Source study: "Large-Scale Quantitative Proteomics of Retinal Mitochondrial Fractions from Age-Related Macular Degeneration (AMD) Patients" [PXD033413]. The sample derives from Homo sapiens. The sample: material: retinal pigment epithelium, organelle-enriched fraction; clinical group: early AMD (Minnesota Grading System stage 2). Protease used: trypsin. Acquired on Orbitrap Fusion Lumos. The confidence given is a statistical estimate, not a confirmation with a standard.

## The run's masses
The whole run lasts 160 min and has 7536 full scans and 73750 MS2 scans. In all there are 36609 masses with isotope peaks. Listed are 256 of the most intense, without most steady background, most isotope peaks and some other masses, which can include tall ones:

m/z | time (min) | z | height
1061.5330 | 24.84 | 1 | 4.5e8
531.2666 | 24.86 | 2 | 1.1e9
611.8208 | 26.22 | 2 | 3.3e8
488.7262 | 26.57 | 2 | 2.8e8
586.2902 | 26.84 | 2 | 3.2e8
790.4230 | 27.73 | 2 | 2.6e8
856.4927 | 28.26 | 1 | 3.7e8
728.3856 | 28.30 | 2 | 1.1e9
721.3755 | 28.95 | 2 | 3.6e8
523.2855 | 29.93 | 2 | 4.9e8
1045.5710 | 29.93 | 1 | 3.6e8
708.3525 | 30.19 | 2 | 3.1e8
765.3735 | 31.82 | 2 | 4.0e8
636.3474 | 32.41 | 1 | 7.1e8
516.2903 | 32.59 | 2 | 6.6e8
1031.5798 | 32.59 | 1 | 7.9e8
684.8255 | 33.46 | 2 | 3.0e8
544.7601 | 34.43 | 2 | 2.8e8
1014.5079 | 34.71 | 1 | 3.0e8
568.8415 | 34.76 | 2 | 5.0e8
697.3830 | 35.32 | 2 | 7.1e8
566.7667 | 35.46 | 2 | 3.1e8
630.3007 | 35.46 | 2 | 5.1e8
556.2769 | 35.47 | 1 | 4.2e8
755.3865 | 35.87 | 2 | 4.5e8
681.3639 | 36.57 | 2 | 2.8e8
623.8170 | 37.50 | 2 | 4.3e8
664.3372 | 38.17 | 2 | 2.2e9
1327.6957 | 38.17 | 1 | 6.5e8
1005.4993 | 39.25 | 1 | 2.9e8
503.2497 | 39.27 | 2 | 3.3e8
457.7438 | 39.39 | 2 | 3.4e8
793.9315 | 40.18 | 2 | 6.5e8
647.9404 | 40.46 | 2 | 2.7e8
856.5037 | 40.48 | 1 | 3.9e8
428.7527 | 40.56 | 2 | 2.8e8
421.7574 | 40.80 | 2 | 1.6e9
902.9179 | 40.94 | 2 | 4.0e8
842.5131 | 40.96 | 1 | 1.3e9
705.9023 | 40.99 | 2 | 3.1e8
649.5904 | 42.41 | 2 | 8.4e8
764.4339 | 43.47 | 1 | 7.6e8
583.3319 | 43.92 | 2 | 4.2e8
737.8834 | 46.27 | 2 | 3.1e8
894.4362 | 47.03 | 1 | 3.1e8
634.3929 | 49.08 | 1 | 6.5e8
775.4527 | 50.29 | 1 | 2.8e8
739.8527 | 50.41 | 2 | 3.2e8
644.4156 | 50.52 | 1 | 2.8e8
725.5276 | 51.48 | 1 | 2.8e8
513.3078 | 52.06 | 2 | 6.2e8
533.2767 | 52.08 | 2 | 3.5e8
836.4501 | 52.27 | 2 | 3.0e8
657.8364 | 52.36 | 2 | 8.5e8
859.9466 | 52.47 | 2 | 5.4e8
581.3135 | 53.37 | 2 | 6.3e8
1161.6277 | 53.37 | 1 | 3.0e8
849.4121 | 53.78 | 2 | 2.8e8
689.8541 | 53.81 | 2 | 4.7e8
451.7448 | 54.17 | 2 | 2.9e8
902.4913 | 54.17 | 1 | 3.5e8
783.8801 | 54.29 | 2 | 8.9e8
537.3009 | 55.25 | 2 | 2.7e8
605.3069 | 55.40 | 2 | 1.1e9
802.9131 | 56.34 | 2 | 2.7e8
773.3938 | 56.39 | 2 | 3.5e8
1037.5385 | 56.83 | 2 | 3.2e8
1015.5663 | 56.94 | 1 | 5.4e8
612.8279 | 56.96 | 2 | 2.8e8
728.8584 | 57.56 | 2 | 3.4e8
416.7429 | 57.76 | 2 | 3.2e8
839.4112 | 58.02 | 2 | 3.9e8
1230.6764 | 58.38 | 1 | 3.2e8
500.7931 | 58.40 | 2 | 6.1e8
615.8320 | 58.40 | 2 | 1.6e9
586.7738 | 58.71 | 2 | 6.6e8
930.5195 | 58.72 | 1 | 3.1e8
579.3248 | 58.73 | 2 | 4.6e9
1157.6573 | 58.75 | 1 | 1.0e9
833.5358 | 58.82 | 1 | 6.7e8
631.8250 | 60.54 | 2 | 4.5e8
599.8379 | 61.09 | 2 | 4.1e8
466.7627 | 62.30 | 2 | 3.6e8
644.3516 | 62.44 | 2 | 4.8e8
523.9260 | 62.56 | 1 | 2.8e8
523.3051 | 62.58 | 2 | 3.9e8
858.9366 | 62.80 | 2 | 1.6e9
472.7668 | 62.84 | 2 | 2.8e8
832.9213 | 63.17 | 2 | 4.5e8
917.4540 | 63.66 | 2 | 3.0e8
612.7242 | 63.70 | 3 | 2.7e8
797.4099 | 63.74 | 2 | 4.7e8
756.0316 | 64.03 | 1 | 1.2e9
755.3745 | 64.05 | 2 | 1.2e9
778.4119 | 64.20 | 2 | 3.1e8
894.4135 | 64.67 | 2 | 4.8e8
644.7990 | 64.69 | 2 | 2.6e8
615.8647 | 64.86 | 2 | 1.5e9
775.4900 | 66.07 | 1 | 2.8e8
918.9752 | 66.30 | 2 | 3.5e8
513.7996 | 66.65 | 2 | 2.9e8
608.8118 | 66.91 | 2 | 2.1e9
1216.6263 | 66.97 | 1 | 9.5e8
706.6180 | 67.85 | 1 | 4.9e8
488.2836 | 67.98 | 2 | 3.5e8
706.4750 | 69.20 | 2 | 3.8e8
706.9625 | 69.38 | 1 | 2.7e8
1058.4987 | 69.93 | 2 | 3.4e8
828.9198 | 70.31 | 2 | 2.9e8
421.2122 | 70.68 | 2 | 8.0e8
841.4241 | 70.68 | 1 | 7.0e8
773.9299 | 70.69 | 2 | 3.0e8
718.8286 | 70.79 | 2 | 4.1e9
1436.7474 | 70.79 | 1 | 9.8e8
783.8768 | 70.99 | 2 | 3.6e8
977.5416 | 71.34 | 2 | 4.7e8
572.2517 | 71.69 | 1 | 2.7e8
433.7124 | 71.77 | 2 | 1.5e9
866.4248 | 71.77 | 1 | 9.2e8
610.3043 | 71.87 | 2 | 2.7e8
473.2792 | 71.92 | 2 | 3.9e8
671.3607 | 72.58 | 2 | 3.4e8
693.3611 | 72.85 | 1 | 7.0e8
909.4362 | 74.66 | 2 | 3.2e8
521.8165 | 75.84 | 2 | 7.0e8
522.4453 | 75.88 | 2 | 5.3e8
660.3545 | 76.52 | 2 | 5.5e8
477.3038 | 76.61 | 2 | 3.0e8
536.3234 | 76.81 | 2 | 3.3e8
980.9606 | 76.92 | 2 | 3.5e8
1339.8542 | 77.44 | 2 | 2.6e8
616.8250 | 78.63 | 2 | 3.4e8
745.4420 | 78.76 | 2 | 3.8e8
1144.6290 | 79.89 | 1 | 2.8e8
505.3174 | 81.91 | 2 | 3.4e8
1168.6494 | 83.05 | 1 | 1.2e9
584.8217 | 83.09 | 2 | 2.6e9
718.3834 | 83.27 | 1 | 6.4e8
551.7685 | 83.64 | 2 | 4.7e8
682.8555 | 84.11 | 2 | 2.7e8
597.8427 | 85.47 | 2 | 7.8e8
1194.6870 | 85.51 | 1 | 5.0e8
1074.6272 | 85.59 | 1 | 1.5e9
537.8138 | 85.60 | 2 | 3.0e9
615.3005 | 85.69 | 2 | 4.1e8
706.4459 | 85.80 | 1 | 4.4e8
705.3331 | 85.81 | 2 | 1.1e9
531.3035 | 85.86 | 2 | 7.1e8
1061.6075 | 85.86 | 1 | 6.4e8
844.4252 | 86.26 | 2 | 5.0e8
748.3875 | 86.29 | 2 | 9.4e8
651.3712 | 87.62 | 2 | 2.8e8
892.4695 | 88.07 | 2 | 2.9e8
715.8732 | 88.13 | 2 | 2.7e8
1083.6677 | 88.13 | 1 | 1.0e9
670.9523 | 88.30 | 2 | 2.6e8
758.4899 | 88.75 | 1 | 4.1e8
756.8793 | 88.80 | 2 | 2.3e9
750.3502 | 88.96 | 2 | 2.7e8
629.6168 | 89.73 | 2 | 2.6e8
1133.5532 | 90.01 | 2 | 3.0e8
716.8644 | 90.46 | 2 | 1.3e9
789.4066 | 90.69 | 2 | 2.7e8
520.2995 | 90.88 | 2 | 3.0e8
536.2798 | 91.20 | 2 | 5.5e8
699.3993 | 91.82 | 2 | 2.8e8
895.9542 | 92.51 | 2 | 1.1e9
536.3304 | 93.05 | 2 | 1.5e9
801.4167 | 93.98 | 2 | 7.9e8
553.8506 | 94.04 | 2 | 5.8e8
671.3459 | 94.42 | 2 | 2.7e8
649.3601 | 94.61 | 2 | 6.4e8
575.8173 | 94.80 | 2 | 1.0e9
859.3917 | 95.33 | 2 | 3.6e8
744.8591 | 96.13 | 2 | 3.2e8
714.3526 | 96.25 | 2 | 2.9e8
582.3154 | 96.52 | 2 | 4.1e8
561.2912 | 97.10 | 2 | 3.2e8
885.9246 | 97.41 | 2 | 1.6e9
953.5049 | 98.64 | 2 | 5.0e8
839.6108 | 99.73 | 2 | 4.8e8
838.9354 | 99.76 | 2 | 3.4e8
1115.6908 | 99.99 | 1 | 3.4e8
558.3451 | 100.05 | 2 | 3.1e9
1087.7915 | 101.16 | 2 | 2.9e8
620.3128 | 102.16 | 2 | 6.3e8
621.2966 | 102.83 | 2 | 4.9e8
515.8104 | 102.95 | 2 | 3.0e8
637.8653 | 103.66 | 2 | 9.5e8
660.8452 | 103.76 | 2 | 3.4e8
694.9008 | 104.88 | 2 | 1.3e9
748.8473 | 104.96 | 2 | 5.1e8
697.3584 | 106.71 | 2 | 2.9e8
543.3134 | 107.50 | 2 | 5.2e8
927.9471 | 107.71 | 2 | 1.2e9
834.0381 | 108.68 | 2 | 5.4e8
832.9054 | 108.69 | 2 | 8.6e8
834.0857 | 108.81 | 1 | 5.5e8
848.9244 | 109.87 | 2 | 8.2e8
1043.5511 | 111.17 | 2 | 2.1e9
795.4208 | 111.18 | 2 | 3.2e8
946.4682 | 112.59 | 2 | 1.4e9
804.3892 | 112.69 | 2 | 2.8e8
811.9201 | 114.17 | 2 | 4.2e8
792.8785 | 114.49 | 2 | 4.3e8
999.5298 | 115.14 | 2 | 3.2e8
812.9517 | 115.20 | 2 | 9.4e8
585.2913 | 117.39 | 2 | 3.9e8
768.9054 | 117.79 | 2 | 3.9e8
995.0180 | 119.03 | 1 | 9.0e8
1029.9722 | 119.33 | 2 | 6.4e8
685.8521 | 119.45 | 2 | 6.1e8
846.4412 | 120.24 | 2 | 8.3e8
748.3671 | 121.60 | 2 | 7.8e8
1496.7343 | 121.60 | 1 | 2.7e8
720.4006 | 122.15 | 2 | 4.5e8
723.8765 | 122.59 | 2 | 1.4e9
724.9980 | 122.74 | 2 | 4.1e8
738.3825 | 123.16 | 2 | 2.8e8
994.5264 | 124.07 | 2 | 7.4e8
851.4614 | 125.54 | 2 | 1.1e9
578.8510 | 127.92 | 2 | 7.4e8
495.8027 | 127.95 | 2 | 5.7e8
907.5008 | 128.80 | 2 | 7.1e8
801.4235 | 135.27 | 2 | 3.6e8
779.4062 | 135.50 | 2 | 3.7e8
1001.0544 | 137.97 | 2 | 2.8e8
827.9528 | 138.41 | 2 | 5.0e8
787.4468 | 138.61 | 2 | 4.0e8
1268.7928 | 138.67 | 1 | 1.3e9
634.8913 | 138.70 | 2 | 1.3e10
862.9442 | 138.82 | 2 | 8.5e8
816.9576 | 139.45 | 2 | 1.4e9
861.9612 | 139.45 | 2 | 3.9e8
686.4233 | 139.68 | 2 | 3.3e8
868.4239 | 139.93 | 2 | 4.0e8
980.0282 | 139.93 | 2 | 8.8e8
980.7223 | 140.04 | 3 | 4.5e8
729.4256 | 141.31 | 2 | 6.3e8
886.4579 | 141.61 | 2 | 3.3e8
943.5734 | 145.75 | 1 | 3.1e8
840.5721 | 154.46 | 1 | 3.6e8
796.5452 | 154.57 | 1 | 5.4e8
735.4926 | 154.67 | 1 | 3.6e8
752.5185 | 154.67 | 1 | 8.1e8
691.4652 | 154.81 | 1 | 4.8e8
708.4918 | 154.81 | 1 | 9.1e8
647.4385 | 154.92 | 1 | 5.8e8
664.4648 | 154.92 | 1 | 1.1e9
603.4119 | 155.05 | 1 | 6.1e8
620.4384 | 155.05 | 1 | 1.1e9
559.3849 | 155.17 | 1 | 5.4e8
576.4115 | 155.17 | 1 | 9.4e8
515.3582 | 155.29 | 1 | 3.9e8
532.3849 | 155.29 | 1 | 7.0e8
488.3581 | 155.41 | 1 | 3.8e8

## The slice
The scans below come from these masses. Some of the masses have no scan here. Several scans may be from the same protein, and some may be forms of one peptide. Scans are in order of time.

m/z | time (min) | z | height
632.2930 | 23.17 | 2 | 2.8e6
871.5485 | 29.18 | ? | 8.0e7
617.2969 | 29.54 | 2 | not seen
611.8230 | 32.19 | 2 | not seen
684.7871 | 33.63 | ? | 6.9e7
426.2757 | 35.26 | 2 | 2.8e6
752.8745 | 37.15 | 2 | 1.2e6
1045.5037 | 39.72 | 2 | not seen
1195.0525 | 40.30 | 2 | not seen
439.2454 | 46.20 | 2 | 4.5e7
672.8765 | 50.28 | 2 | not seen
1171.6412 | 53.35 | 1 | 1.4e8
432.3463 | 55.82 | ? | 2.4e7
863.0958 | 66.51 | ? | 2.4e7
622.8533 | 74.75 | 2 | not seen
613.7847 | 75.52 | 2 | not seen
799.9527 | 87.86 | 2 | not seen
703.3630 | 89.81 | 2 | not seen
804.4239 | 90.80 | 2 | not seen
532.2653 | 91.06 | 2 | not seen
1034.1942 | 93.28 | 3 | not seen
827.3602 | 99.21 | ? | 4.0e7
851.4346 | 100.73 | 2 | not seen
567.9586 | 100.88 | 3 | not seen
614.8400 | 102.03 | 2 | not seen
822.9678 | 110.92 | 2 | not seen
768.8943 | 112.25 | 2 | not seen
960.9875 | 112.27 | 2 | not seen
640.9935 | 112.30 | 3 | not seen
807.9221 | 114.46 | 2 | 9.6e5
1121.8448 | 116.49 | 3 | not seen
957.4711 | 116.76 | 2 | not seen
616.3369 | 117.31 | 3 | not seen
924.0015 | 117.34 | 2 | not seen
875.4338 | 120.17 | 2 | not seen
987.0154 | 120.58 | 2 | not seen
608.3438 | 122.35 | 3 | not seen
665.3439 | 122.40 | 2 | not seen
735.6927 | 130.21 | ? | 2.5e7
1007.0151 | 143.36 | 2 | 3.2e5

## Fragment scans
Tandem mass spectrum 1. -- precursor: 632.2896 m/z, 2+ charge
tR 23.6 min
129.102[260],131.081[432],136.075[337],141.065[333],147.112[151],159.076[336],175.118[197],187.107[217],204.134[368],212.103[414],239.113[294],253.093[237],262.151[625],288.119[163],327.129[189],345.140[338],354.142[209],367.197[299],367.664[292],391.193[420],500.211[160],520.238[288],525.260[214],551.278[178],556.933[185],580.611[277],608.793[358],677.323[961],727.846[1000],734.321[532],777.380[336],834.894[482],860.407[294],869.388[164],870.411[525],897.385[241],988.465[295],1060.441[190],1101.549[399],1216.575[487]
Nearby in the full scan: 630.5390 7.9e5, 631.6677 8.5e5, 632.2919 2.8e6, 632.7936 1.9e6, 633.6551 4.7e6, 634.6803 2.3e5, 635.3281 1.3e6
Peptide call: [Acetyl]-GDERPHYYGK
Certainty: very strong
Competing matches: none
Interpreted peaks: [(129.102, "y1-H2O"), (136.075, "imm. Y"), (147.112, "y1"), (187.107, "y2-NH3"), (204.134, "y2"), (367.197, "y3"), (367.664, "b6++"), (500.211, "b4"), (525.260, "y8++"), (734.321, "b6"), (869.388, "a7"), (897.385, "b7"), (1060.441, "b8")]

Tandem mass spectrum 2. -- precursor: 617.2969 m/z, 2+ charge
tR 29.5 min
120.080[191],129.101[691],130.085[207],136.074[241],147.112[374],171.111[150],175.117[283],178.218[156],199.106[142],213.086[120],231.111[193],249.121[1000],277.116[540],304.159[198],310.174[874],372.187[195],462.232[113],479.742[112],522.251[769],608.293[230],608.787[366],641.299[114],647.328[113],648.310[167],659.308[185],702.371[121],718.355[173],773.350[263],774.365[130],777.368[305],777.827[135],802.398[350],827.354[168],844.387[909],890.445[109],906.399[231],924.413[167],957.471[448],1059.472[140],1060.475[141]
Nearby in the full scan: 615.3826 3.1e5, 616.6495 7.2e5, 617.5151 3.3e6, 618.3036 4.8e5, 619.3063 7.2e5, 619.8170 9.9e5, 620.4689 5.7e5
Peptide call: EFIANHPDYK
Certainty: very strong
Competing matches: none
Interpreted peaks: [(120.080, "imm. F"), (129.101, "y1-H2O"), (130.085, "y1-NH3"), (136.074, "imm. Y"), (147.112, "y1"), (213.086, "internal PD"), (249.121, "a2"), (277.116, "b2"), (310.174, "y2"), (372.187, "b3-H2O"), (522.251, "y4"), (608.293, "prec-H2O++"), (641.299, "y5-H2O"), (659.308, "y5"), (773.350, "y6"), (827.354, "y7-NH3"), (844.387, "y7"), (906.399, "b8-H2O"), (924.413, "b8"), (957.471, "y8")]

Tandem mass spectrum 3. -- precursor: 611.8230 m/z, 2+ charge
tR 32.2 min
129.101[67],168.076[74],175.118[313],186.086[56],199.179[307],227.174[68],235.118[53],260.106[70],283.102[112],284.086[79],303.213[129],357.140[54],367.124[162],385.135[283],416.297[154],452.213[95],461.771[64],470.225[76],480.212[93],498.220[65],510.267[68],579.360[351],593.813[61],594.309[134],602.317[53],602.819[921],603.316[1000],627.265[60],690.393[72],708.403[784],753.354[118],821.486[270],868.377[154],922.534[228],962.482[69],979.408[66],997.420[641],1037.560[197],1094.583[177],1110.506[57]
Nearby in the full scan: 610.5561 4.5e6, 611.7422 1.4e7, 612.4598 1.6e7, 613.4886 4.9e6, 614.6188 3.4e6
Peptide call: QGDTIEYLKR
Certainty: very strong
Competing matches: none
Interpreted peaks: [(168.076, "b2-H2O"), (175.118, "y1"), (186.086, "b2"), (283.102, "b3-H2O"), (284.086, "b3-NH3"), (303.213, "y2"), (385.135, "b4-NH3"), (416.297, "y3"), (461.771, "y7++"), (498.220, "b5-NH3"), (579.360, "y4"), (602.819, "prec-H2O++"), (603.316, "prec-NH3++"), (627.265, "b6-NH3"), (690.393, "y5-H2O"), (708.403, "y5"), (821.486, "y6"), (922.534, "y7"), (1037.560, "y8"), (1094.583, "y9")]

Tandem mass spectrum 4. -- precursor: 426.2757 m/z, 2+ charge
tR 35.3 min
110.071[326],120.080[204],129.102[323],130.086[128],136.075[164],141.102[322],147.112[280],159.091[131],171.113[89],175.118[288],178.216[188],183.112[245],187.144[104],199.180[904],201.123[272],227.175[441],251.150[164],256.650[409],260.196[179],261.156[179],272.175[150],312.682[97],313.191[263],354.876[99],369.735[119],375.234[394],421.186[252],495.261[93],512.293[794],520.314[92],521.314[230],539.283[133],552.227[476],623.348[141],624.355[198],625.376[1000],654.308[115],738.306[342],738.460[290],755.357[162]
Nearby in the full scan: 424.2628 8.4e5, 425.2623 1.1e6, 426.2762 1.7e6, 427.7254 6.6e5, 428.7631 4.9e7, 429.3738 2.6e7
Peptide call: ILIHSLR
Certainty: very weak
Competing matches: LLLHSLR, very weak; ILLHSLR, very weak
Leucine and isoleucine cannot be told apart here.
Interpreted peaks (first sequence): [(110.071, "imm. H"), (175.118, "y1"), (183.112, "internal SL-H2O"), (199.180, "a2"), (201.123, "internal SL"), (227.175, "b2"), (251.150, "internal IH"), (256.650, "y4++"), (313.191, "y5++"), (369.735, "y6++"), (375.234, "y3"), (495.261, "y4-NH3"), (512.293, "y4"), (625.376, "y5"), (738.460, "y6")]

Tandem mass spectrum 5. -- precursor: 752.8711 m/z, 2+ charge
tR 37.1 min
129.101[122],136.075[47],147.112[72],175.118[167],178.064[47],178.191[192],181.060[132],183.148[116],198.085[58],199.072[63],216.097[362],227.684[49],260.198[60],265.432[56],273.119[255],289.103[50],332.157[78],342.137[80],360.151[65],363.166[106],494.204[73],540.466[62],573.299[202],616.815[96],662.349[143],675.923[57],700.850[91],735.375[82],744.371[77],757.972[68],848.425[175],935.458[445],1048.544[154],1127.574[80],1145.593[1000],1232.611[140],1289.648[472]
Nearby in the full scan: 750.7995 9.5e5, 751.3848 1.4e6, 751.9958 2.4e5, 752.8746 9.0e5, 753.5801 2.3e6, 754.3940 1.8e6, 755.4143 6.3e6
Peptide call: SQGSPLSWEETKR
Certainty: very strong
Competing matches: none
Interpreted peaks: [(175.118, "y1"), (198.085, "b2-H2O"), (199.072, "b2-NH3"), (216.097, "b2"), (273.119, "b3"), (332.157, "a4"), (342.137, "b4-H2O"), (360.151, "b4"), (573.299, "y9++"), (616.815, "y10++"), (662.349, "y5"), (700.850, "y12-NH3++"), (848.425, "y6"), (935.458, "y7"), (1048.544, "y8"), (1127.574, "y9-H2O"), (1145.593, "y9"), (1232.611, "y10"), (1289.648, "y11")]

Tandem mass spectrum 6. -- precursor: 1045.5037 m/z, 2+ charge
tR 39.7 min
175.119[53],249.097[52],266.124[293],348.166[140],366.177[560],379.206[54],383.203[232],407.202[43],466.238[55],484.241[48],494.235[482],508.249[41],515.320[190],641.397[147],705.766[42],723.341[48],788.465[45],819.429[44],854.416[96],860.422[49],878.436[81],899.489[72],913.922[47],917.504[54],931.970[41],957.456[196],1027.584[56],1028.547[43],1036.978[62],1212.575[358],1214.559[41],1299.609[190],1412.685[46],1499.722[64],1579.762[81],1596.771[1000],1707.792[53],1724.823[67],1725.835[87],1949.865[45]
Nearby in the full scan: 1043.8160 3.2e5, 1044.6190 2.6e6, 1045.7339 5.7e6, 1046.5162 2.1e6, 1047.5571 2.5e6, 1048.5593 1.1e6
Peptide call: DLHQPSLSPASPHSQGFER
Certainty: very strong
Competing matches: none
Interpreted peaks: [(175.119, "y1"), (266.124, "internal HQ"), (348.166, "b3-H2O"), (366.177, "b3"), (379.206, "internal LHQ"), (466.238, "a4"), (494.235, "b4"), (508.249, "y4"), (723.341, "y6"), (854.416, "y16-NH3++"), (860.422, "b8-H2O"), (878.436, "b8"), (957.456, "y8"), (1212.575, "y11"), (1299.609, "y12"), (1412.685, "y13"), (1499.722, "y14"), (1579.762, "y15-NH3"), (1596.771, "y15"), (1707.792, "y16-NH3"), (1724.823, "y16"), (1725.835, "y16 13C")]

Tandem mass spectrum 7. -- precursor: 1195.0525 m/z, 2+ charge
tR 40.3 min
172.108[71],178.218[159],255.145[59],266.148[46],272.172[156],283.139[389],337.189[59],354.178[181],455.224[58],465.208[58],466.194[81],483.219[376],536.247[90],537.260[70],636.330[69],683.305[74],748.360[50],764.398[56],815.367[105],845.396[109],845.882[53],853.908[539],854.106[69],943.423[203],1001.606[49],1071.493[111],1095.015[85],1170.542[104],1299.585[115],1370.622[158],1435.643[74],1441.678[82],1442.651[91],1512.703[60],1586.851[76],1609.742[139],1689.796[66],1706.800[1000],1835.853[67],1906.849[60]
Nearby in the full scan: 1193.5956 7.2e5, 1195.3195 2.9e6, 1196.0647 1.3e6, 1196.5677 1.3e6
Peptide call: EAPGQAEPPAAAEVQGAGNENEPR
Certainty: very strong
Competing matches: none
Interpreted peaks: [(255.145, "y2-NH3"), (266.148, "internal PPA"), (272.172, "y2"), (283.139, "internal PGQ"), (337.189, "internal PPAA"), (354.178, "internal APGQ"), (455.224, "a5"), (465.208, "b5-H2O"), (466.194, "b5-NH3"), (483.219, "b5"), (536.247, "b6-H2O"), (683.305, "b7"), (815.367, "y7"), (845.396, "y17-NH3++"), (853.908, "y17++"), (943.423, "y9"), (1071.493, "y10"), (1095.015, "y22++"), (1170.542, "y11"), (1299.585, "y12"), (1370.622, "y13"), (1441.678, "y14"), (1512.703, "y15"), (1609.742, "y16"), (1689.796, "y17-NH3"), (1706.800, "y17"), (1835.853, "y18")]

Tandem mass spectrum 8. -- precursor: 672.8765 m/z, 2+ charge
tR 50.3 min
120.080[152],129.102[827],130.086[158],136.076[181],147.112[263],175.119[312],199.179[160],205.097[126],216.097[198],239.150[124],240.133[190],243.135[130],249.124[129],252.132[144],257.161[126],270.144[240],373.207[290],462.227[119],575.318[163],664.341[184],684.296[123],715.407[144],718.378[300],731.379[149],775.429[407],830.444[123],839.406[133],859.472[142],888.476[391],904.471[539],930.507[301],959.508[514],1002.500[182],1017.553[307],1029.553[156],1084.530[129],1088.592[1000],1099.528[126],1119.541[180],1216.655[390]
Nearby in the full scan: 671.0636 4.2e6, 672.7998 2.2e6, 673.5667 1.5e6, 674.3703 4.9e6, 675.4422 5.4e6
Peptide call: KQALESILASER
Certainty: very strong
Competing matches: none
Interpreted peaks: [(175.119, "y1"), (239.150, "b2-H2O"), (240.133, "b2-NH3"), (257.161, "b2"), (462.227, "y4"), (575.318, "y5"), (775.429, "y7"), (904.471, "y8"), (1017.553, "y9"), (1088.592, "y10"), (1216.655, "y11")]

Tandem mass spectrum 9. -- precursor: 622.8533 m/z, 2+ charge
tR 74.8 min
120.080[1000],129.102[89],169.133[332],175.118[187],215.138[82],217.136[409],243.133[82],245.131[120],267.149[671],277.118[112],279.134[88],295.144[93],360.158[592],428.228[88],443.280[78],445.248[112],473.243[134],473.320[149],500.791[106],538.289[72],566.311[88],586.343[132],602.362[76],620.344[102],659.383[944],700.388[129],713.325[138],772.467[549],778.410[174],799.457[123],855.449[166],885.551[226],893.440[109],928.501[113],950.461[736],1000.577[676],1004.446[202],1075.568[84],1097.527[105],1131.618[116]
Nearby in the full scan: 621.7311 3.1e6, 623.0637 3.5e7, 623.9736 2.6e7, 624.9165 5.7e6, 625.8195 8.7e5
Peptide call: LMDLLGEGLKR
Certainty: very strong
Competing matches: none
Interpreted peaks: [(175.118, "y1"), (217.136, "a2"), (245.131, "b2"), (360.158, "b3"), (443.280, "y8++"), (445.248, "a4"), (473.243, "b4"), (473.320, "y4"), (500.791, "y9++"), (566.311, "y10++"), (602.362, "y5"), (659.383, "y6"), (772.467, "y7"), (885.551, "y8"), (1000.577, "y9"), (1131.618, "y10")]
Likely co-fragmented peptide: FFGDSAASMAIK (2+), giving b2 295.144, y6 620.344, y8 778.410, y9 893.440, y10 950.461, y11 1097.527

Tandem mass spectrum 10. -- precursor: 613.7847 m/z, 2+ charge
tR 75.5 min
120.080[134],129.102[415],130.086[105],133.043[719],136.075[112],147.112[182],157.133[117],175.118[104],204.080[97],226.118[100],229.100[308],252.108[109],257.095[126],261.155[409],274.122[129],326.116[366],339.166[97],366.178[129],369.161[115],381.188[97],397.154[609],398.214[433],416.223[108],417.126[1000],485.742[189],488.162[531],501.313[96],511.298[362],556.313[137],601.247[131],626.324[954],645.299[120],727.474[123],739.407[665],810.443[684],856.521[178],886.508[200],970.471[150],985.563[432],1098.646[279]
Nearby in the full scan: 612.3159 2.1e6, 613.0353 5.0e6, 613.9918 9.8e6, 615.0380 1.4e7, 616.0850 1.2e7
Peptide call: C[Pyro-carbamidomethyl]LC[Carbamidomethyl]AIDIHNK
Certainty: moderate
Competing matches: none
Interpreted peaks: [(129.102, "y1-H2O"), (130.086, "y1-NH3"), (133.043, "imm. C(cam)"), (147.112, "y1"), (229.100, "a2"), (252.108, "internal HN"), (257.095, "b2"), (261.155, "y2"), (274.122, "internal LC[Carbamidomethyl]"), (366.178, "internal DIH"), (381.188, "y3-NH3"), (398.214, "y3"), (417.126, "b3"), (485.742, "y8++"), (488.162, "b4"), (511.298, "y4"), (601.247, "b5"), (626.324, "y5"), (739.407, "y6"), (810.443, "y7"), (970.471, "y8")]

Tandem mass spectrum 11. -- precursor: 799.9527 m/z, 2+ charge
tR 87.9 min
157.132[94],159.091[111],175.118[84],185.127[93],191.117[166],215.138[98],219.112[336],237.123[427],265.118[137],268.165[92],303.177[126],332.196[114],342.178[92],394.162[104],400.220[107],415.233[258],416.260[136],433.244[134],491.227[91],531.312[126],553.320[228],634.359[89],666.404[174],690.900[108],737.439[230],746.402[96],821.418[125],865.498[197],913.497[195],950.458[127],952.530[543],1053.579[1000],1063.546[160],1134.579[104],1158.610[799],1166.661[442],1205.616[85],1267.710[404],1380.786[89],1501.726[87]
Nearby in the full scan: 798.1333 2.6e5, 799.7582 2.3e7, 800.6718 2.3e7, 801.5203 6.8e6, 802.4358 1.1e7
Peptide call: FALTLTSQALHIQR
Certainty: very strong
Competing matches: none
Interpreted peaks: [(157.132, "internal AL-CO"), (175.118, "y1"), (185.127, "internal AL"), (191.117, "a2"), (215.138, "internal LT"), (219.112, "b2"), (303.177, "y2"), (332.196, "b3"), (400.220, "internal SQAL"), (415.233, "b4-H2O"), (416.260, "y3"), (433.244, "b4"), (553.320, "y4"), (634.359, "y11++"), (666.404, "y5"), (690.900, "y12++"), (737.439, "y6"), (865.498, "y7"), (952.530, "y8"), (1053.579, "y9"), (1166.661, "y10"), (1267.710, "y11"), (1380.786, "y12")]

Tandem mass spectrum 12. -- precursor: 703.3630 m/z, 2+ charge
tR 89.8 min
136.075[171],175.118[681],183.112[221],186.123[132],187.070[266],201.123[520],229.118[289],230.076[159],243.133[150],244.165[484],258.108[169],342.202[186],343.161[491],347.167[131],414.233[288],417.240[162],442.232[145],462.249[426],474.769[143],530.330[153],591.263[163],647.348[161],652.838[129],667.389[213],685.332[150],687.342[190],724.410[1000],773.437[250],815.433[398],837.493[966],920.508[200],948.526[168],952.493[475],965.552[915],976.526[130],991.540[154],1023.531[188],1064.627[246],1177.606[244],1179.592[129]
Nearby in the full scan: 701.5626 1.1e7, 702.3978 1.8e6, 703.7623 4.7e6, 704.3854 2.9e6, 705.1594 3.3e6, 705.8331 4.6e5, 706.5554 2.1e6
Peptide call: EVGEAFTILSDPK
Certainty: strong
Competing matches: none
Interpreted peaks: [(201.123, "a2"), (229.118, "b2"), (244.165, "y2"), (773.437, "y7"), (920.508, "y8"), (991.540, "y9"), (1177.606, "y11")]

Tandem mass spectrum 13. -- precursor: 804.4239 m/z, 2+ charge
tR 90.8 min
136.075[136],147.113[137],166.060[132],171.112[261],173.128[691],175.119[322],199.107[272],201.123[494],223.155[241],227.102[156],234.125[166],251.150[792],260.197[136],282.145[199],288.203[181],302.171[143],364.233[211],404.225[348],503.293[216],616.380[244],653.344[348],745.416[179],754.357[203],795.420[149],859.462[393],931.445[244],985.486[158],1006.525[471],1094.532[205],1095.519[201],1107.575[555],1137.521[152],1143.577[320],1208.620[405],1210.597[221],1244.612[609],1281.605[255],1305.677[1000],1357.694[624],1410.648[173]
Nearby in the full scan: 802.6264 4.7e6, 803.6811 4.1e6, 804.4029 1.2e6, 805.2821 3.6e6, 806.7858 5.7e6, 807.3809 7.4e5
Peptide call: LHLTSAYEYLELR
Certainty: very strong
Competing matches: none
Interpreted peaks: [(136.075, "imm. Y"), (175.119, "y1"), (223.155, "a2"), (251.150, "b2"), (288.203, "y2"), (302.171, "internal LTS"), (364.233, "b3"), (795.420, "prec-H2O++"), (985.486, "y7"), (1143.577, "y9"), (1244.612, "y10"), (1357.694, "y11")]

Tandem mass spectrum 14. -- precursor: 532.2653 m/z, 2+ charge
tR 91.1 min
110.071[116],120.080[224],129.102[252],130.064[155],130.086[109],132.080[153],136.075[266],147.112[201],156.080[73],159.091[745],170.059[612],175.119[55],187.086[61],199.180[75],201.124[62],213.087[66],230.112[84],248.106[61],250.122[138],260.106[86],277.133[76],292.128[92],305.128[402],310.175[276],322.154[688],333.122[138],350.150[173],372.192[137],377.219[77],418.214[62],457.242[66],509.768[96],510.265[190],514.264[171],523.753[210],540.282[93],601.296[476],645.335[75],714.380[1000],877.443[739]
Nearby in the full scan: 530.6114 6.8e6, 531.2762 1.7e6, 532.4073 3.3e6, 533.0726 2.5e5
Peptide call: WYLSGFYK
Certainty: very strong
Competing matches: none
Interpreted peaks: [(120.080, "imm. F"), (129.102, "y1-H2O"), (130.086, "y1-NH3"), (136.075, "imm. Y"), (147.112, "y1"), (159.091, "imm. W"), (201.124, "internal LS"), (292.128, "internal SGF"), (310.175, "y2"), (322.154, "a2"), (350.150, "b2"), (457.242, "y3"), (514.264, "y4"), (523.753, "prec-NH3++"), (601.296, "y5"), (714.380, "y6"), (877.443, "y7")]

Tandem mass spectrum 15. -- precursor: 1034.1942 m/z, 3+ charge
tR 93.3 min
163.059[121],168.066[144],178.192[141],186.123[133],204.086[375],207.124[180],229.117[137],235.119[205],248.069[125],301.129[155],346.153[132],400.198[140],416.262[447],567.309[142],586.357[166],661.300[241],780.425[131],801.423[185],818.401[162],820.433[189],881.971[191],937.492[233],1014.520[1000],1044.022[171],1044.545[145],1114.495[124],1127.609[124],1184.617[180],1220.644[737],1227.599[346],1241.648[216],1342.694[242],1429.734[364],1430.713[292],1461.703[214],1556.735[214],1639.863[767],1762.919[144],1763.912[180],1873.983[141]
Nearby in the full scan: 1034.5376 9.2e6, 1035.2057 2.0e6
Peptide call: LDSC[Carbamidomethyl]GKPGELGLPHPLSTGGLPVASEDGALR
Certainty: strong
Competing matches: none
Interpreted peaks: [(186.123, "internal GK"), (207.124, "internal PH-CO"), (229.117, "b2"), (235.119, "internal PH"), (248.069, "internal SC[Carbamidomethyl]"), (346.153, "internal C[Carbamidomethyl]GK"), (416.262, "y4"), (567.309, "internal PGELGL"), (661.300, "b6"), (818.401, "y8"), (820.433, "y17++"), (937.492, "y19++"), (1014.520, "y10"), (1044.022, "b21++"), (1127.609, "y11"), (1184.617, "y12"), (1220.644, "y25++"), (1227.599, "b12"), (1241.648, "y13"), (1342.694, "y14"), (1429.734, "y15"), (1461.703, "b14"), (1639.863, "y17"), (1873.983, "y19")]

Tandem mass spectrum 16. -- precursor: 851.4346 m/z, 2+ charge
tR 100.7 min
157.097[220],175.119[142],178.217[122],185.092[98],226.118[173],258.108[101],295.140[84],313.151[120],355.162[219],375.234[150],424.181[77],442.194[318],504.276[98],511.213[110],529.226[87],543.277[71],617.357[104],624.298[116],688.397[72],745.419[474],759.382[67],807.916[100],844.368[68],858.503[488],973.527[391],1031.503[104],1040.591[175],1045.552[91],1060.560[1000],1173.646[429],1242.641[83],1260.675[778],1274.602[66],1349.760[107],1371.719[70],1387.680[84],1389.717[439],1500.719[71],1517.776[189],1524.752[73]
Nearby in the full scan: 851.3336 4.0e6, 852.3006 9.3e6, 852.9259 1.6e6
Peptide call: SPQESLSDLGAIESLR
Certainty: very strong
Competing matches: none
Interpreted peaks: [(157.097, "a2"), (175.119, "y1"), (185.092, "b2"), (226.118, "internal PQ"), (258.108, "internal QE"), (295.140, "b3-H2O"), (313.151, "b3"), (355.162, "internal PQE"), (375.234, "y3"), (424.181, "b4-H2O"), (442.194, "b4"), (504.276, "y4"), (511.213, "b5-H2O"), (529.226, "b5"), (617.357, "y5"), (624.298, "b6-H2O"), (688.397, "y6"), (745.419, "y7"), (807.916, "y15++"), (844.368, "b8"), (858.503, "y8"), (973.527, "y9"), (1060.560, "y10"), (1173.646, "y11"), (1260.675, "y12"), (1371.719, "y13-H2O"), (1389.717, "y13"), (1517.776, "y14")]

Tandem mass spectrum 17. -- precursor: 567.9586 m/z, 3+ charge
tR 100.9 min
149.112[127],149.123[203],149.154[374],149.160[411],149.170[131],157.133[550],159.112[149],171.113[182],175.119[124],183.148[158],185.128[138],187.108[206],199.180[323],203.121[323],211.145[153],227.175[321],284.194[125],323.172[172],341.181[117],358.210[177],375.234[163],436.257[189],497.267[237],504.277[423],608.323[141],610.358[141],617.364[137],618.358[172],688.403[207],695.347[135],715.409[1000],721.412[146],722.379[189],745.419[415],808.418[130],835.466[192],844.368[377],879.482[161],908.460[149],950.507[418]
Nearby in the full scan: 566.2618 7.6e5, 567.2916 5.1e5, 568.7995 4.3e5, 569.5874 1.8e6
Same neutral mass as scan 16, at another charge and at about the same time. Recurring here: that scan's b8, y1, y3, y4, y5, y6 and y7.
Peptide call: SPQESLSDLGAIESLR
Certainty: strong
Competing matches: none
Interpreted peaks: [(175.119, "y1"), (358.210, "y3-NH3"), (375.234, "y3"), (504.277, "y4"), (617.364, "y5"), (688.403, "y6"), (745.419, "y7"), (844.368, "b8")]

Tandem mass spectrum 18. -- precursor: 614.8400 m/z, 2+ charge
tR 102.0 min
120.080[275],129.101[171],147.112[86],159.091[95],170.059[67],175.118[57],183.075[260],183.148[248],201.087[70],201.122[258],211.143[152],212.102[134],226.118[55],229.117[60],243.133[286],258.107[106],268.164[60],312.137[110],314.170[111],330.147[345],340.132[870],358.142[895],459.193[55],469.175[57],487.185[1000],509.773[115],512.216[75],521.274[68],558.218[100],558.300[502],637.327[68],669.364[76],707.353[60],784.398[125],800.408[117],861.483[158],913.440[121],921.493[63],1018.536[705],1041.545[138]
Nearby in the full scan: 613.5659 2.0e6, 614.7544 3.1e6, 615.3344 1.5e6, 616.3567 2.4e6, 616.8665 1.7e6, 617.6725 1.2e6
Peptide call: LPPTLC[Carbamidomethyl]TWLK
Certainty: very strong
Competing matches: none
Interpreted peaks: [(129.101, "y1-H2O"), (147.112, "y1"), (159.091, "imm. W"), (183.148, "a2"), (211.143, "b2"), (509.773, "y8++"), (558.300, "y9++"), (707.353, "y5"), (921.493, "y7"), (1018.536, "y8")]

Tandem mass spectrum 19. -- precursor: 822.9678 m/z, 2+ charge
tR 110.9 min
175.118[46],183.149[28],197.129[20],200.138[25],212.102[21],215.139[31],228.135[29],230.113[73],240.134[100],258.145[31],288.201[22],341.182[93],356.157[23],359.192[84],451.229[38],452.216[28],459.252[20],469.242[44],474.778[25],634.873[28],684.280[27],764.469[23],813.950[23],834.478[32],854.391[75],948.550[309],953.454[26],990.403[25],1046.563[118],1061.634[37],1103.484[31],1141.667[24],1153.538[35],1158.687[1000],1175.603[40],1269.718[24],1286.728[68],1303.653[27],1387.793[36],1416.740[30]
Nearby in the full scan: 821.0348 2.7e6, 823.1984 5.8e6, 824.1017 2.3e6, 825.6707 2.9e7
Peptide call: GSITQPLPSSYLIIR
Certainty: very strong
Competing matches: none
Interpreted peaks: [(175.118, "y1"), (197.129, "internal IT-H2O"), (212.102, "internal TQ-H2O"), (215.139, "internal IT"), (230.113, "internal TQ"), (240.134, "b3-H2O"), (258.145, "b3"), (288.201, "y2"), (341.182, "b4-H2O"), (359.192, "b4"), (469.242, "b5-H2O"), (474.778, "y8++"), (634.873, "y11-H2O++"), (764.469, "y6"), (834.478, "y7-NH3"), (948.550, "y8"), (1061.634, "y9"), (1141.667, "y10-NH3"), (1158.687, "y10"), (1269.718, "y11-NH3"), (1387.793, "y12")]

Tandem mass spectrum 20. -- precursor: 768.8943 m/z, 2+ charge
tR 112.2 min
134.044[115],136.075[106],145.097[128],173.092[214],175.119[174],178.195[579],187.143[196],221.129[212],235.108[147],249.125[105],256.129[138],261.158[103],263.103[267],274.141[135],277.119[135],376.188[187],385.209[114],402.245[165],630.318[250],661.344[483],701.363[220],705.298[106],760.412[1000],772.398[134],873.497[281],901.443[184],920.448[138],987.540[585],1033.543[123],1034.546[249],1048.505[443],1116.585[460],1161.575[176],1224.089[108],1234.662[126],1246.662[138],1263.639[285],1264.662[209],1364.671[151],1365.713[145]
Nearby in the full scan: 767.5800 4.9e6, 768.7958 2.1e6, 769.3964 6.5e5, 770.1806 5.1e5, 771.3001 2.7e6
Peptide call: TATFENIVC[Carbamidomethyl]VLNR
Certainty: very strong
Competing matches: none
Interpreted peaks: [(145.097, "a2"), (173.092, "b2"), (175.119, "y1"), (221.129, "internal TF-CO"), (249.125, "internal TF"), (256.129, "b3-H2O"), (274.141, "b3"), (277.119, "internal FE"), (402.245, "y3"), (661.344, "y5"), (760.412, "y6"), (873.497, "y7"), (987.540, "y8"), (1116.585, "y9"), (1263.639, "y10")]

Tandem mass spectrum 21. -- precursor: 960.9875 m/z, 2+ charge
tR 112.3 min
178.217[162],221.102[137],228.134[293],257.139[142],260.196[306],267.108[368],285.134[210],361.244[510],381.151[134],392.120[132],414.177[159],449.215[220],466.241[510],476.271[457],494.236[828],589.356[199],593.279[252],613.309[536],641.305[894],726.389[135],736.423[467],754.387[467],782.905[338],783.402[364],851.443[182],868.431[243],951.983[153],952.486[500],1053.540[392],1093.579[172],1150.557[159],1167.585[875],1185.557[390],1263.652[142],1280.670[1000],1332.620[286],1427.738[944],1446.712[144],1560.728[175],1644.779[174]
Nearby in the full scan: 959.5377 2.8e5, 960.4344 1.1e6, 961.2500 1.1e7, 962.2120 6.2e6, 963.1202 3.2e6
Peptide call: LNEHFLNTTDFLDTIK
Certainty: very strong
Competing matches: none
Interpreted peaks: [(228.134, "b2"), (257.139, "internal HF-CO"), (260.196, "y2"), (267.108, "internal EH"), (285.134, "internal HF"), (361.244, "y3"), (381.151, "internal NEH"), (414.177, "internal EHF"), (466.241, "a4"), (476.271, "y4"), (494.236, "b4"), (589.356, "y5"), (593.279, "b10++"), (613.309, "a5"), (641.305, "b5"), (726.389, "a6"), (736.423, "y6"), (754.387, "b6"), (782.905, "y13++"), (783.402, "y13++ 13C"), (851.443, "y7"), (868.431, "b7"), (951.983, "prec-H2O++"), (1053.540, "y9"), (1150.557, "y10-NH3"), (1167.585, "y10"), (1185.557, "b10"), (1263.652, "y11-NH3"), (1280.670, "y11"), (1332.620, "b11"), (1427.738, "y12"), (1560.728, "b13")]

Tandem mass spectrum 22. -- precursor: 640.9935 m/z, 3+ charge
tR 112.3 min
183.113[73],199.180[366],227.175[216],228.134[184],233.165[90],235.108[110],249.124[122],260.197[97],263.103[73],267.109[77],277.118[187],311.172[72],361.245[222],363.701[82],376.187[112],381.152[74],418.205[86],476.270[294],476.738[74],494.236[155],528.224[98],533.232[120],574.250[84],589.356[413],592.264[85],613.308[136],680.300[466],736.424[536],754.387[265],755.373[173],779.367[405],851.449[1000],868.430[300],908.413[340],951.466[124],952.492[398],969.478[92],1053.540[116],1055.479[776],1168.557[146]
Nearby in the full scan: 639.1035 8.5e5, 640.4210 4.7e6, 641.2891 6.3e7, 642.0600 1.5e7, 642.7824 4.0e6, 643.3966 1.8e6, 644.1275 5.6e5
Same neutral mass as scan 21, at another charge and at about the same time. Shared peaks include scan 21's b7, y2, y3, y4, y5, y6, y7 and y9.
Peptide call: LNEHFLNTTDFLDTIK
Certainty: very strong
Competing matches: none
Interpreted peaks: [(228.134, "b2"), (235.108, "internal DF-CO"), (260.197, "y2"), (263.103, "internal DF"), (267.109, "internal EH"), (361.245, "y3"), (376.187, "internal DFL"), (381.152, "internal NEH"), (476.270, "y4"), (494.236, "b4"), (589.356, "y5"), (736.424, "y6"), (754.387, "b6"), (851.449, "y7"), (868.430, "b7"), (951.466, "b8-H2O"), (952.492, "y8"), (969.478, "b8"), (1053.540, "y9")]

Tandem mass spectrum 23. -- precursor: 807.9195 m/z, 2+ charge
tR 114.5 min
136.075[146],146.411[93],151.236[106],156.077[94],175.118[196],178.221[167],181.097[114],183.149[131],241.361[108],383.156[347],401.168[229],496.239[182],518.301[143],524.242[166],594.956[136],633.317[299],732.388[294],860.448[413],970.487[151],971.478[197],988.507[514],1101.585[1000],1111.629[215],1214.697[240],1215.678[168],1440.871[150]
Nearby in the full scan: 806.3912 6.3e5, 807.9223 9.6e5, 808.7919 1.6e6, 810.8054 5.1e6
Peptide call: DSPTILQQVDETLR
Certainty: very strong
Competing matches: none
Interpreted peaks: [(175.118, "y1"), (383.156, "b4-H2O"), (401.168, "b4"), (496.239, "b5-H2O"), (518.301, "y4"), (633.317, "y5"), (732.388, "y6"), (860.448, "y7"), (970.487, "y8-H2O"), (971.478, "y8-NH3"), (988.507, "y8"), (1101.585, "y9"), (1214.697, "y10")]

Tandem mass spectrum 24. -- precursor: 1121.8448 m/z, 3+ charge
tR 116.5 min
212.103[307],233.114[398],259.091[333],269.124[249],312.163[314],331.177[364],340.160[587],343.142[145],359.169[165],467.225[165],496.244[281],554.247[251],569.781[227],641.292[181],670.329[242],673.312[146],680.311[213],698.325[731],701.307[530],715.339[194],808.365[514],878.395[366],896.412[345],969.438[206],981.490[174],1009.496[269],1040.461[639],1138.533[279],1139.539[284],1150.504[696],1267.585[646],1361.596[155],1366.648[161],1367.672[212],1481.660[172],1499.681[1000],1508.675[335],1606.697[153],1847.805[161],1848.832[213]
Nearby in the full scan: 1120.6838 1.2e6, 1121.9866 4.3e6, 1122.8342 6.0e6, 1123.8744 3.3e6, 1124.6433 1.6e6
Peptide call: unknown

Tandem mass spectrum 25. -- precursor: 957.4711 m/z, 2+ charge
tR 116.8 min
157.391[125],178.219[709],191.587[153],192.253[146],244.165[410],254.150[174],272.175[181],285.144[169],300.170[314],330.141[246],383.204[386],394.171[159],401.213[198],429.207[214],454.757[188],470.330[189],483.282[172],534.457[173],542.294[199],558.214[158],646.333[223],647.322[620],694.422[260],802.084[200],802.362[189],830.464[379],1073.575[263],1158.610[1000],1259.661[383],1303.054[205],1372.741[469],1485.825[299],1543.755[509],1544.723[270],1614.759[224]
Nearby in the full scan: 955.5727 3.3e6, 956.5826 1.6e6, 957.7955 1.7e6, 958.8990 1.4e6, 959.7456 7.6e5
Peptide call: LWAPDEESGVWLEQVR
Certainty: moderate
Competing matches: none
Interpreted peaks: [(272.175, "a2"), (300.170, "b2"), (830.464, "y6"), (1073.575, "y9"), (1543.755, "y13"), (1614.759, "y14")]

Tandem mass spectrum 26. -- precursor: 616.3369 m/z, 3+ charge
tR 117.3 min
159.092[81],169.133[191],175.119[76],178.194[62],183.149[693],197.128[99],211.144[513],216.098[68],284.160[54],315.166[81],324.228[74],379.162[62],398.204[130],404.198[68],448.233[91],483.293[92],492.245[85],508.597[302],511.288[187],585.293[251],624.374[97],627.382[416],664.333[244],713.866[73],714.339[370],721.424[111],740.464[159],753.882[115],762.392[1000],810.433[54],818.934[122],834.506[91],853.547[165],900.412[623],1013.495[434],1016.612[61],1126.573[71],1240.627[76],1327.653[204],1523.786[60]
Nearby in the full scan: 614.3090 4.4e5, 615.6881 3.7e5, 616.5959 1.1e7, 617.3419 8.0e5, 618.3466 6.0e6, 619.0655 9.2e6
Peptide call: IPLPVSNILWEHC[Carbamidomethyl]IR
Certainty: very strong
Competing matches: none
Interpreted peaks: [(159.092, "imm. W"), (169.133, "internal PV-CO"), (175.119, "y1"), (183.149, "a2"), (197.128, "internal PV"), (211.144, "b2"), (284.160, "internal PVS"), (315.166, "internal SNI"), (324.228, "b3"), (398.204, "internal PVSN"), (448.233, "y3"), (508.597, "y12+++"), (511.288, "internal PVSNI"), (585.293, "y4"), (624.374, "internal PVSNIL"), (664.333, "y10++"), (713.866, "y11++"), (714.339, "y5"), (721.424, "b7"), (753.882, "y12-NH3++"), (762.392, "y12++"), (818.934, "y13++"), (834.506, "b8"), (900.412, "y6"), (1013.495, "y7"), (1126.573, "y8"), (1240.627, "y9"), (1327.653, "y10"), (1523.786, "y12")]
Likely co-fragmented peptide: SGAYLIPLLER (2+), giving b3 216.098, b4 379.162, b5 492.245, y5 627.382, y6 740.464, y7 853.547, y8 1016.612

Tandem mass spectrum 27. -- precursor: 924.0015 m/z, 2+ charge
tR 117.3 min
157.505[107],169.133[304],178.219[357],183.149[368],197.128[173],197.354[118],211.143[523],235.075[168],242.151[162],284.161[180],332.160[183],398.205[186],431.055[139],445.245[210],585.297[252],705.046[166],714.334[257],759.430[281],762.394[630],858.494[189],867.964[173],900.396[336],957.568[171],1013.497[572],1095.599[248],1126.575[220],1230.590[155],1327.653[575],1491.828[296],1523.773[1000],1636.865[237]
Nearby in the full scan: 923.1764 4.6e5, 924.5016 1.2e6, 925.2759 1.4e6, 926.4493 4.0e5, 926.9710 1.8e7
Same neutral mass as scan 26, in a different charge state and at about the same time. Recurring here: that scan's b2, y4, y5, y7, y8, y10, y12 and y12++.
Peptide call: IPLPVSNILWEHC[Carbamidomethyl]IR
Certainty: very strong
Competing matches: none
Interpreted peaks: [(169.133, "internal PV-CO"), (183.149, "a2"), (197.128, "internal PV"), (211.143, "b2"), (284.161, "internal PVS"), (398.205, "internal PVSN"), (585.297, "y4"), (714.334, "y5"), (762.394, "y12++"), (1013.497, "y7"), (1126.575, "y8"), (1327.653, "y10"), (1523.773, "y12"), (1636.865, "y13")]

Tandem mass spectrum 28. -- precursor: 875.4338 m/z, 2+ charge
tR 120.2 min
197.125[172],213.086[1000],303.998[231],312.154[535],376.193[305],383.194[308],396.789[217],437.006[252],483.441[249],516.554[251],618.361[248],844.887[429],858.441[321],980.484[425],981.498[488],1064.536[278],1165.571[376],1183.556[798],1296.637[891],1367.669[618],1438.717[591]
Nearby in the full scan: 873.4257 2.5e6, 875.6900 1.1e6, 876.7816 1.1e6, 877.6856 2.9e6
Peptide call: [Acetyl]-APTIQTQAQREDGHR
Certainty: weak
Competing matches: none
Interpreted peaks: [(312.154, "b3"), (981.498, "b9"), (1438.717, "b13")]

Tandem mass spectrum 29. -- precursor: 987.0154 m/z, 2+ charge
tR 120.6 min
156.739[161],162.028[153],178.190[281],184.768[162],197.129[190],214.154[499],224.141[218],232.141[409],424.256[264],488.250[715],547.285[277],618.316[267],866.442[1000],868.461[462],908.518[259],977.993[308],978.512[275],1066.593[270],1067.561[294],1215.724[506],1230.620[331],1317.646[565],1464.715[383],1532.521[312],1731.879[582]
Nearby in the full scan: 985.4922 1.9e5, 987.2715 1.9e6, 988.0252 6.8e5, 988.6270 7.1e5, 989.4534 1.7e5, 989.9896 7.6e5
Peptide call: QLPGLFSYAQHIASIDGR
Certainty: very strong
Competing matches: none
Interpreted peaks: [(214.154, "a2"), (224.141, "b2-H2O"), (232.141, "y2"), (547.285, "y5"), (618.316, "y6"), (866.442, "y16++"), (868.461, "y8"), (977.993, "prec-H2O++"), (978.512, "prec-NH3++"), (1067.561, "y10"), (1230.620, "y11"), (1317.646, "y12"), (1464.715, "y13"), (1731.879, "y16")]

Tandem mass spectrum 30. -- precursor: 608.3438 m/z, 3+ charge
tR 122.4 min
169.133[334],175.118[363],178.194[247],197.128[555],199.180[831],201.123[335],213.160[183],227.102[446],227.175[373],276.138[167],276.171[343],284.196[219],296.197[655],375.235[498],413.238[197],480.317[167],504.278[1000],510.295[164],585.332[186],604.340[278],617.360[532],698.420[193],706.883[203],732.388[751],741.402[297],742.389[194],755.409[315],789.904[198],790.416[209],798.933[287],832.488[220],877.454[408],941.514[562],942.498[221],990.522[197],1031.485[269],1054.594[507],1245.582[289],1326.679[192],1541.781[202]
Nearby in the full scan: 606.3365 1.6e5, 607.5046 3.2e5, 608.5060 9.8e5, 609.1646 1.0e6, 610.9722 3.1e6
Peptide call: LLSPMNLLSLHTASGLR
Certainty: very strong
Competing matches: none
Interpreted peaks: [(175.118, "y1"), (199.180, "a2"), (227.175, "b2"), (296.197, "b3-H2O"), (604.340, "y6"), (706.883, "y13++"), (741.402, "y7"), (755.409, "y14++"), (790.416, "y15-NH3++"), (798.933, "y15++"), (941.514, "y9"), (1054.594, "y10")]

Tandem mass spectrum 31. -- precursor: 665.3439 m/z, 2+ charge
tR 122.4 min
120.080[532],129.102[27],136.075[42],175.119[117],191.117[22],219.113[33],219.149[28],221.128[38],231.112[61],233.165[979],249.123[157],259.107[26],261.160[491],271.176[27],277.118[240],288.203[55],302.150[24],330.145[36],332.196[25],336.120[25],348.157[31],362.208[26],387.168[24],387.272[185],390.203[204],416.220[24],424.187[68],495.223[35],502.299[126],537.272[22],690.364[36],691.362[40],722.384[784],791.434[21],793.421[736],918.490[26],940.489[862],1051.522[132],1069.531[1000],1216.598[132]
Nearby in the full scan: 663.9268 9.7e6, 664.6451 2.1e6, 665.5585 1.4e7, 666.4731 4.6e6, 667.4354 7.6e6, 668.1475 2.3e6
Peptide call: LFEFAGYDVLR
Certainty: very strong
Competing matches: none
Interpreted peaks: [(120.080, "imm. F"), (136.075, "imm. Y"), (175.119, "y1"), (191.117, "internal FA-CO"), (219.113, "internal FA"), (233.165, "a2"), (249.123, "internal FE-CO"), (259.107, "internal FE-H2O"), (261.160, "b2"), (271.176, "y2-NH3"), (277.118, "internal FE"), (288.203, "y2"), (330.145, "internal EFA-H2O"), (336.120, "internal GYD"), (348.157, "internal EFA"), (362.208, "a3"), (387.272, "y3"), (390.203, "b3"), (424.187, "internal FEF"), (495.223, "internal FEFA"), (502.299, "y4"), (537.272, "b4"), (722.384, "y6"), (793.421, "y7"), (940.489, "y8"), (1051.522, "y9-H2O"), (1069.531, "y9"), (1216.598, "y10")]

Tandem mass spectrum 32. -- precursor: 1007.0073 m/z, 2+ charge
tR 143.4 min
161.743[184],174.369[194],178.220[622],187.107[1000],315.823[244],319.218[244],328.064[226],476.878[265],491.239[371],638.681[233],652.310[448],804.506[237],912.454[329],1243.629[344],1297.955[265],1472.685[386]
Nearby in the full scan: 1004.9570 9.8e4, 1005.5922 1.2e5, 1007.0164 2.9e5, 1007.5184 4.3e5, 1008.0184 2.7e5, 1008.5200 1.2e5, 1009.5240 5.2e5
Peptide call: HSQDLAFLSMLNDIAAVPA
Certainty: strong
Competing matches: none
Interpreted peaks: [(187.107, "y2"), (491.239, "b9-H2O++"), (652.310, "b6"), (912.454, "b8"), (1243.629, "b11"), (1472.685, "b13")]

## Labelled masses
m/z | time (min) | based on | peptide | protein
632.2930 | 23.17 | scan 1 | [Acetyl]-GDERPHYYGK | SLC44A2
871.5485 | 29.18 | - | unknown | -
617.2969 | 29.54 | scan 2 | EFIANHPDYK | GCLC
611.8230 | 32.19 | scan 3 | QGDTIEYLKR | TMEM192
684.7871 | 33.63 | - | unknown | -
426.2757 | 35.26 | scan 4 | ILIHSLR (I or L uncertain) | CCDC22 (or a close relative)
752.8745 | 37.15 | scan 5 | SQGSPLSWEETKR | GCLC
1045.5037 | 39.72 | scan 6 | DLHQPSLSPASPHSQGFER | OSBPL8
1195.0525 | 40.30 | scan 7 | EAPGQAEPPAAAEVQGAGNENEPR | NHERF1
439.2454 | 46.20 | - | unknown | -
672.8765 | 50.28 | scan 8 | KQALESILASER | RAB3GAP2
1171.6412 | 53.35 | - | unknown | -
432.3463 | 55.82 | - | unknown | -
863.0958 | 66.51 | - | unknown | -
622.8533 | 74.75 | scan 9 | LMDLLGEGLKR | RARS1
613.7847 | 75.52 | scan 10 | C[Pyro-carbamidomethyl]LC[Carbamidomethyl]AIDIHNK (uncertain) | ERG28, if the peptide is right
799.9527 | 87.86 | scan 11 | FALTLTSQALHIQR | SPHK2
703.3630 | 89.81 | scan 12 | EVGEAFTILSDPK | DNAJC7
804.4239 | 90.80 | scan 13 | LHLTSAYEYLELR | SLC5A6
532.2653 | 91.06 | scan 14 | WYLSGFYK | OSBPL8 (or a close relative)
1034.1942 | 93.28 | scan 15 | LDSC[Carbamidomethyl]GKPGELGLPHPLSTGGLPVASEDGALR | SLC41A3
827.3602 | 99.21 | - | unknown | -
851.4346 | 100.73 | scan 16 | SPQESLSDLGAIESLR | VPS50
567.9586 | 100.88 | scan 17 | SPQESLSDLGAIESLR | VPS50
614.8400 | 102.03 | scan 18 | LPPTLC[Carbamidomethyl]TWLK | RAB3GAP2
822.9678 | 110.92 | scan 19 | GSITQPLPSSYLIIR | OSBPL8
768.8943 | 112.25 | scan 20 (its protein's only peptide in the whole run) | TATFENIVC[Carbamidomethyl]VLNR | TRAF2 (rests on one peptide)
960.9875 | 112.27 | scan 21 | LNEHFLNTTDFLDTIK | IDH2
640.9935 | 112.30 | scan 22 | LNEHFLNTTDFLDTIK | IDH2
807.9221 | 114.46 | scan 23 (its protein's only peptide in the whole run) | DSPTILQQVDETLR | OSCP1 (rests on one peptide)
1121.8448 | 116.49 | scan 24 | unknown | -
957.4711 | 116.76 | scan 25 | LWAPDEESGVWLEQVR (uncertain) | ELP2, if the peptide is right
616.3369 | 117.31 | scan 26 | IPLPVSNILWEHC[Carbamidomethyl]IR | VPS50
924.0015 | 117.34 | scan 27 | IPLPVSNILWEHC[Carbamidomethyl]IR | VPS50
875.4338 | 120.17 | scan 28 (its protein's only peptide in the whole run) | [Acetyl]-APTIQTQAQREDGHR (uncertain) | PAF1, if the peptide is right (rests on one peptide)
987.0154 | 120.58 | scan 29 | QLPGLFSYAQHIASIDGR | MTCH2
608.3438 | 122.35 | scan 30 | LLSPMNLLSLHTASGLR | SPHK1
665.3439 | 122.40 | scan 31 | LFEFAGYDVLR | RARS1
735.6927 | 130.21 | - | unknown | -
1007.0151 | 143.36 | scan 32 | HSQDLAFLSMLNDIAAVPA | FASN

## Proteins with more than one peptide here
- Scans 2 and 5: 2 peptides of Glutamate--cysteine ligase catalytic subunit (GCLC, P48506). These scans cover residues 5-17 and 579-588 of its 637 residues.
- Scans 6, 14 and 19: 3 peptides of Oxysterol-binding protein-related protein 8 (OSBPL8, Q9BZF1). These scans cover residues 58-76, 232-246 and 468-475 of its 889 residues. 1 of the peptides could also come from a close relative.
- Scans 8 and 18: 2 peptides of Rab3 GTPase-activating protein non-catalytic subunit (RAB3GAP2, Q9H2M9). These scans cover residues 592-603 and 1331-1340 of its 1393 residues.
- Scans 9 and 31: 2 peptides of Arginine--tRNA ligase, cytoplasmic (RARS1, P54136). These scans cover residues 224-234 and 462-472 of its 660 residues.
- Scans 16, 17, 26 and 27: 2 peptides of Syndetin (VPS50, Q96JG6). These scans cover residues 15-30 and 839-853 of its 964 residues.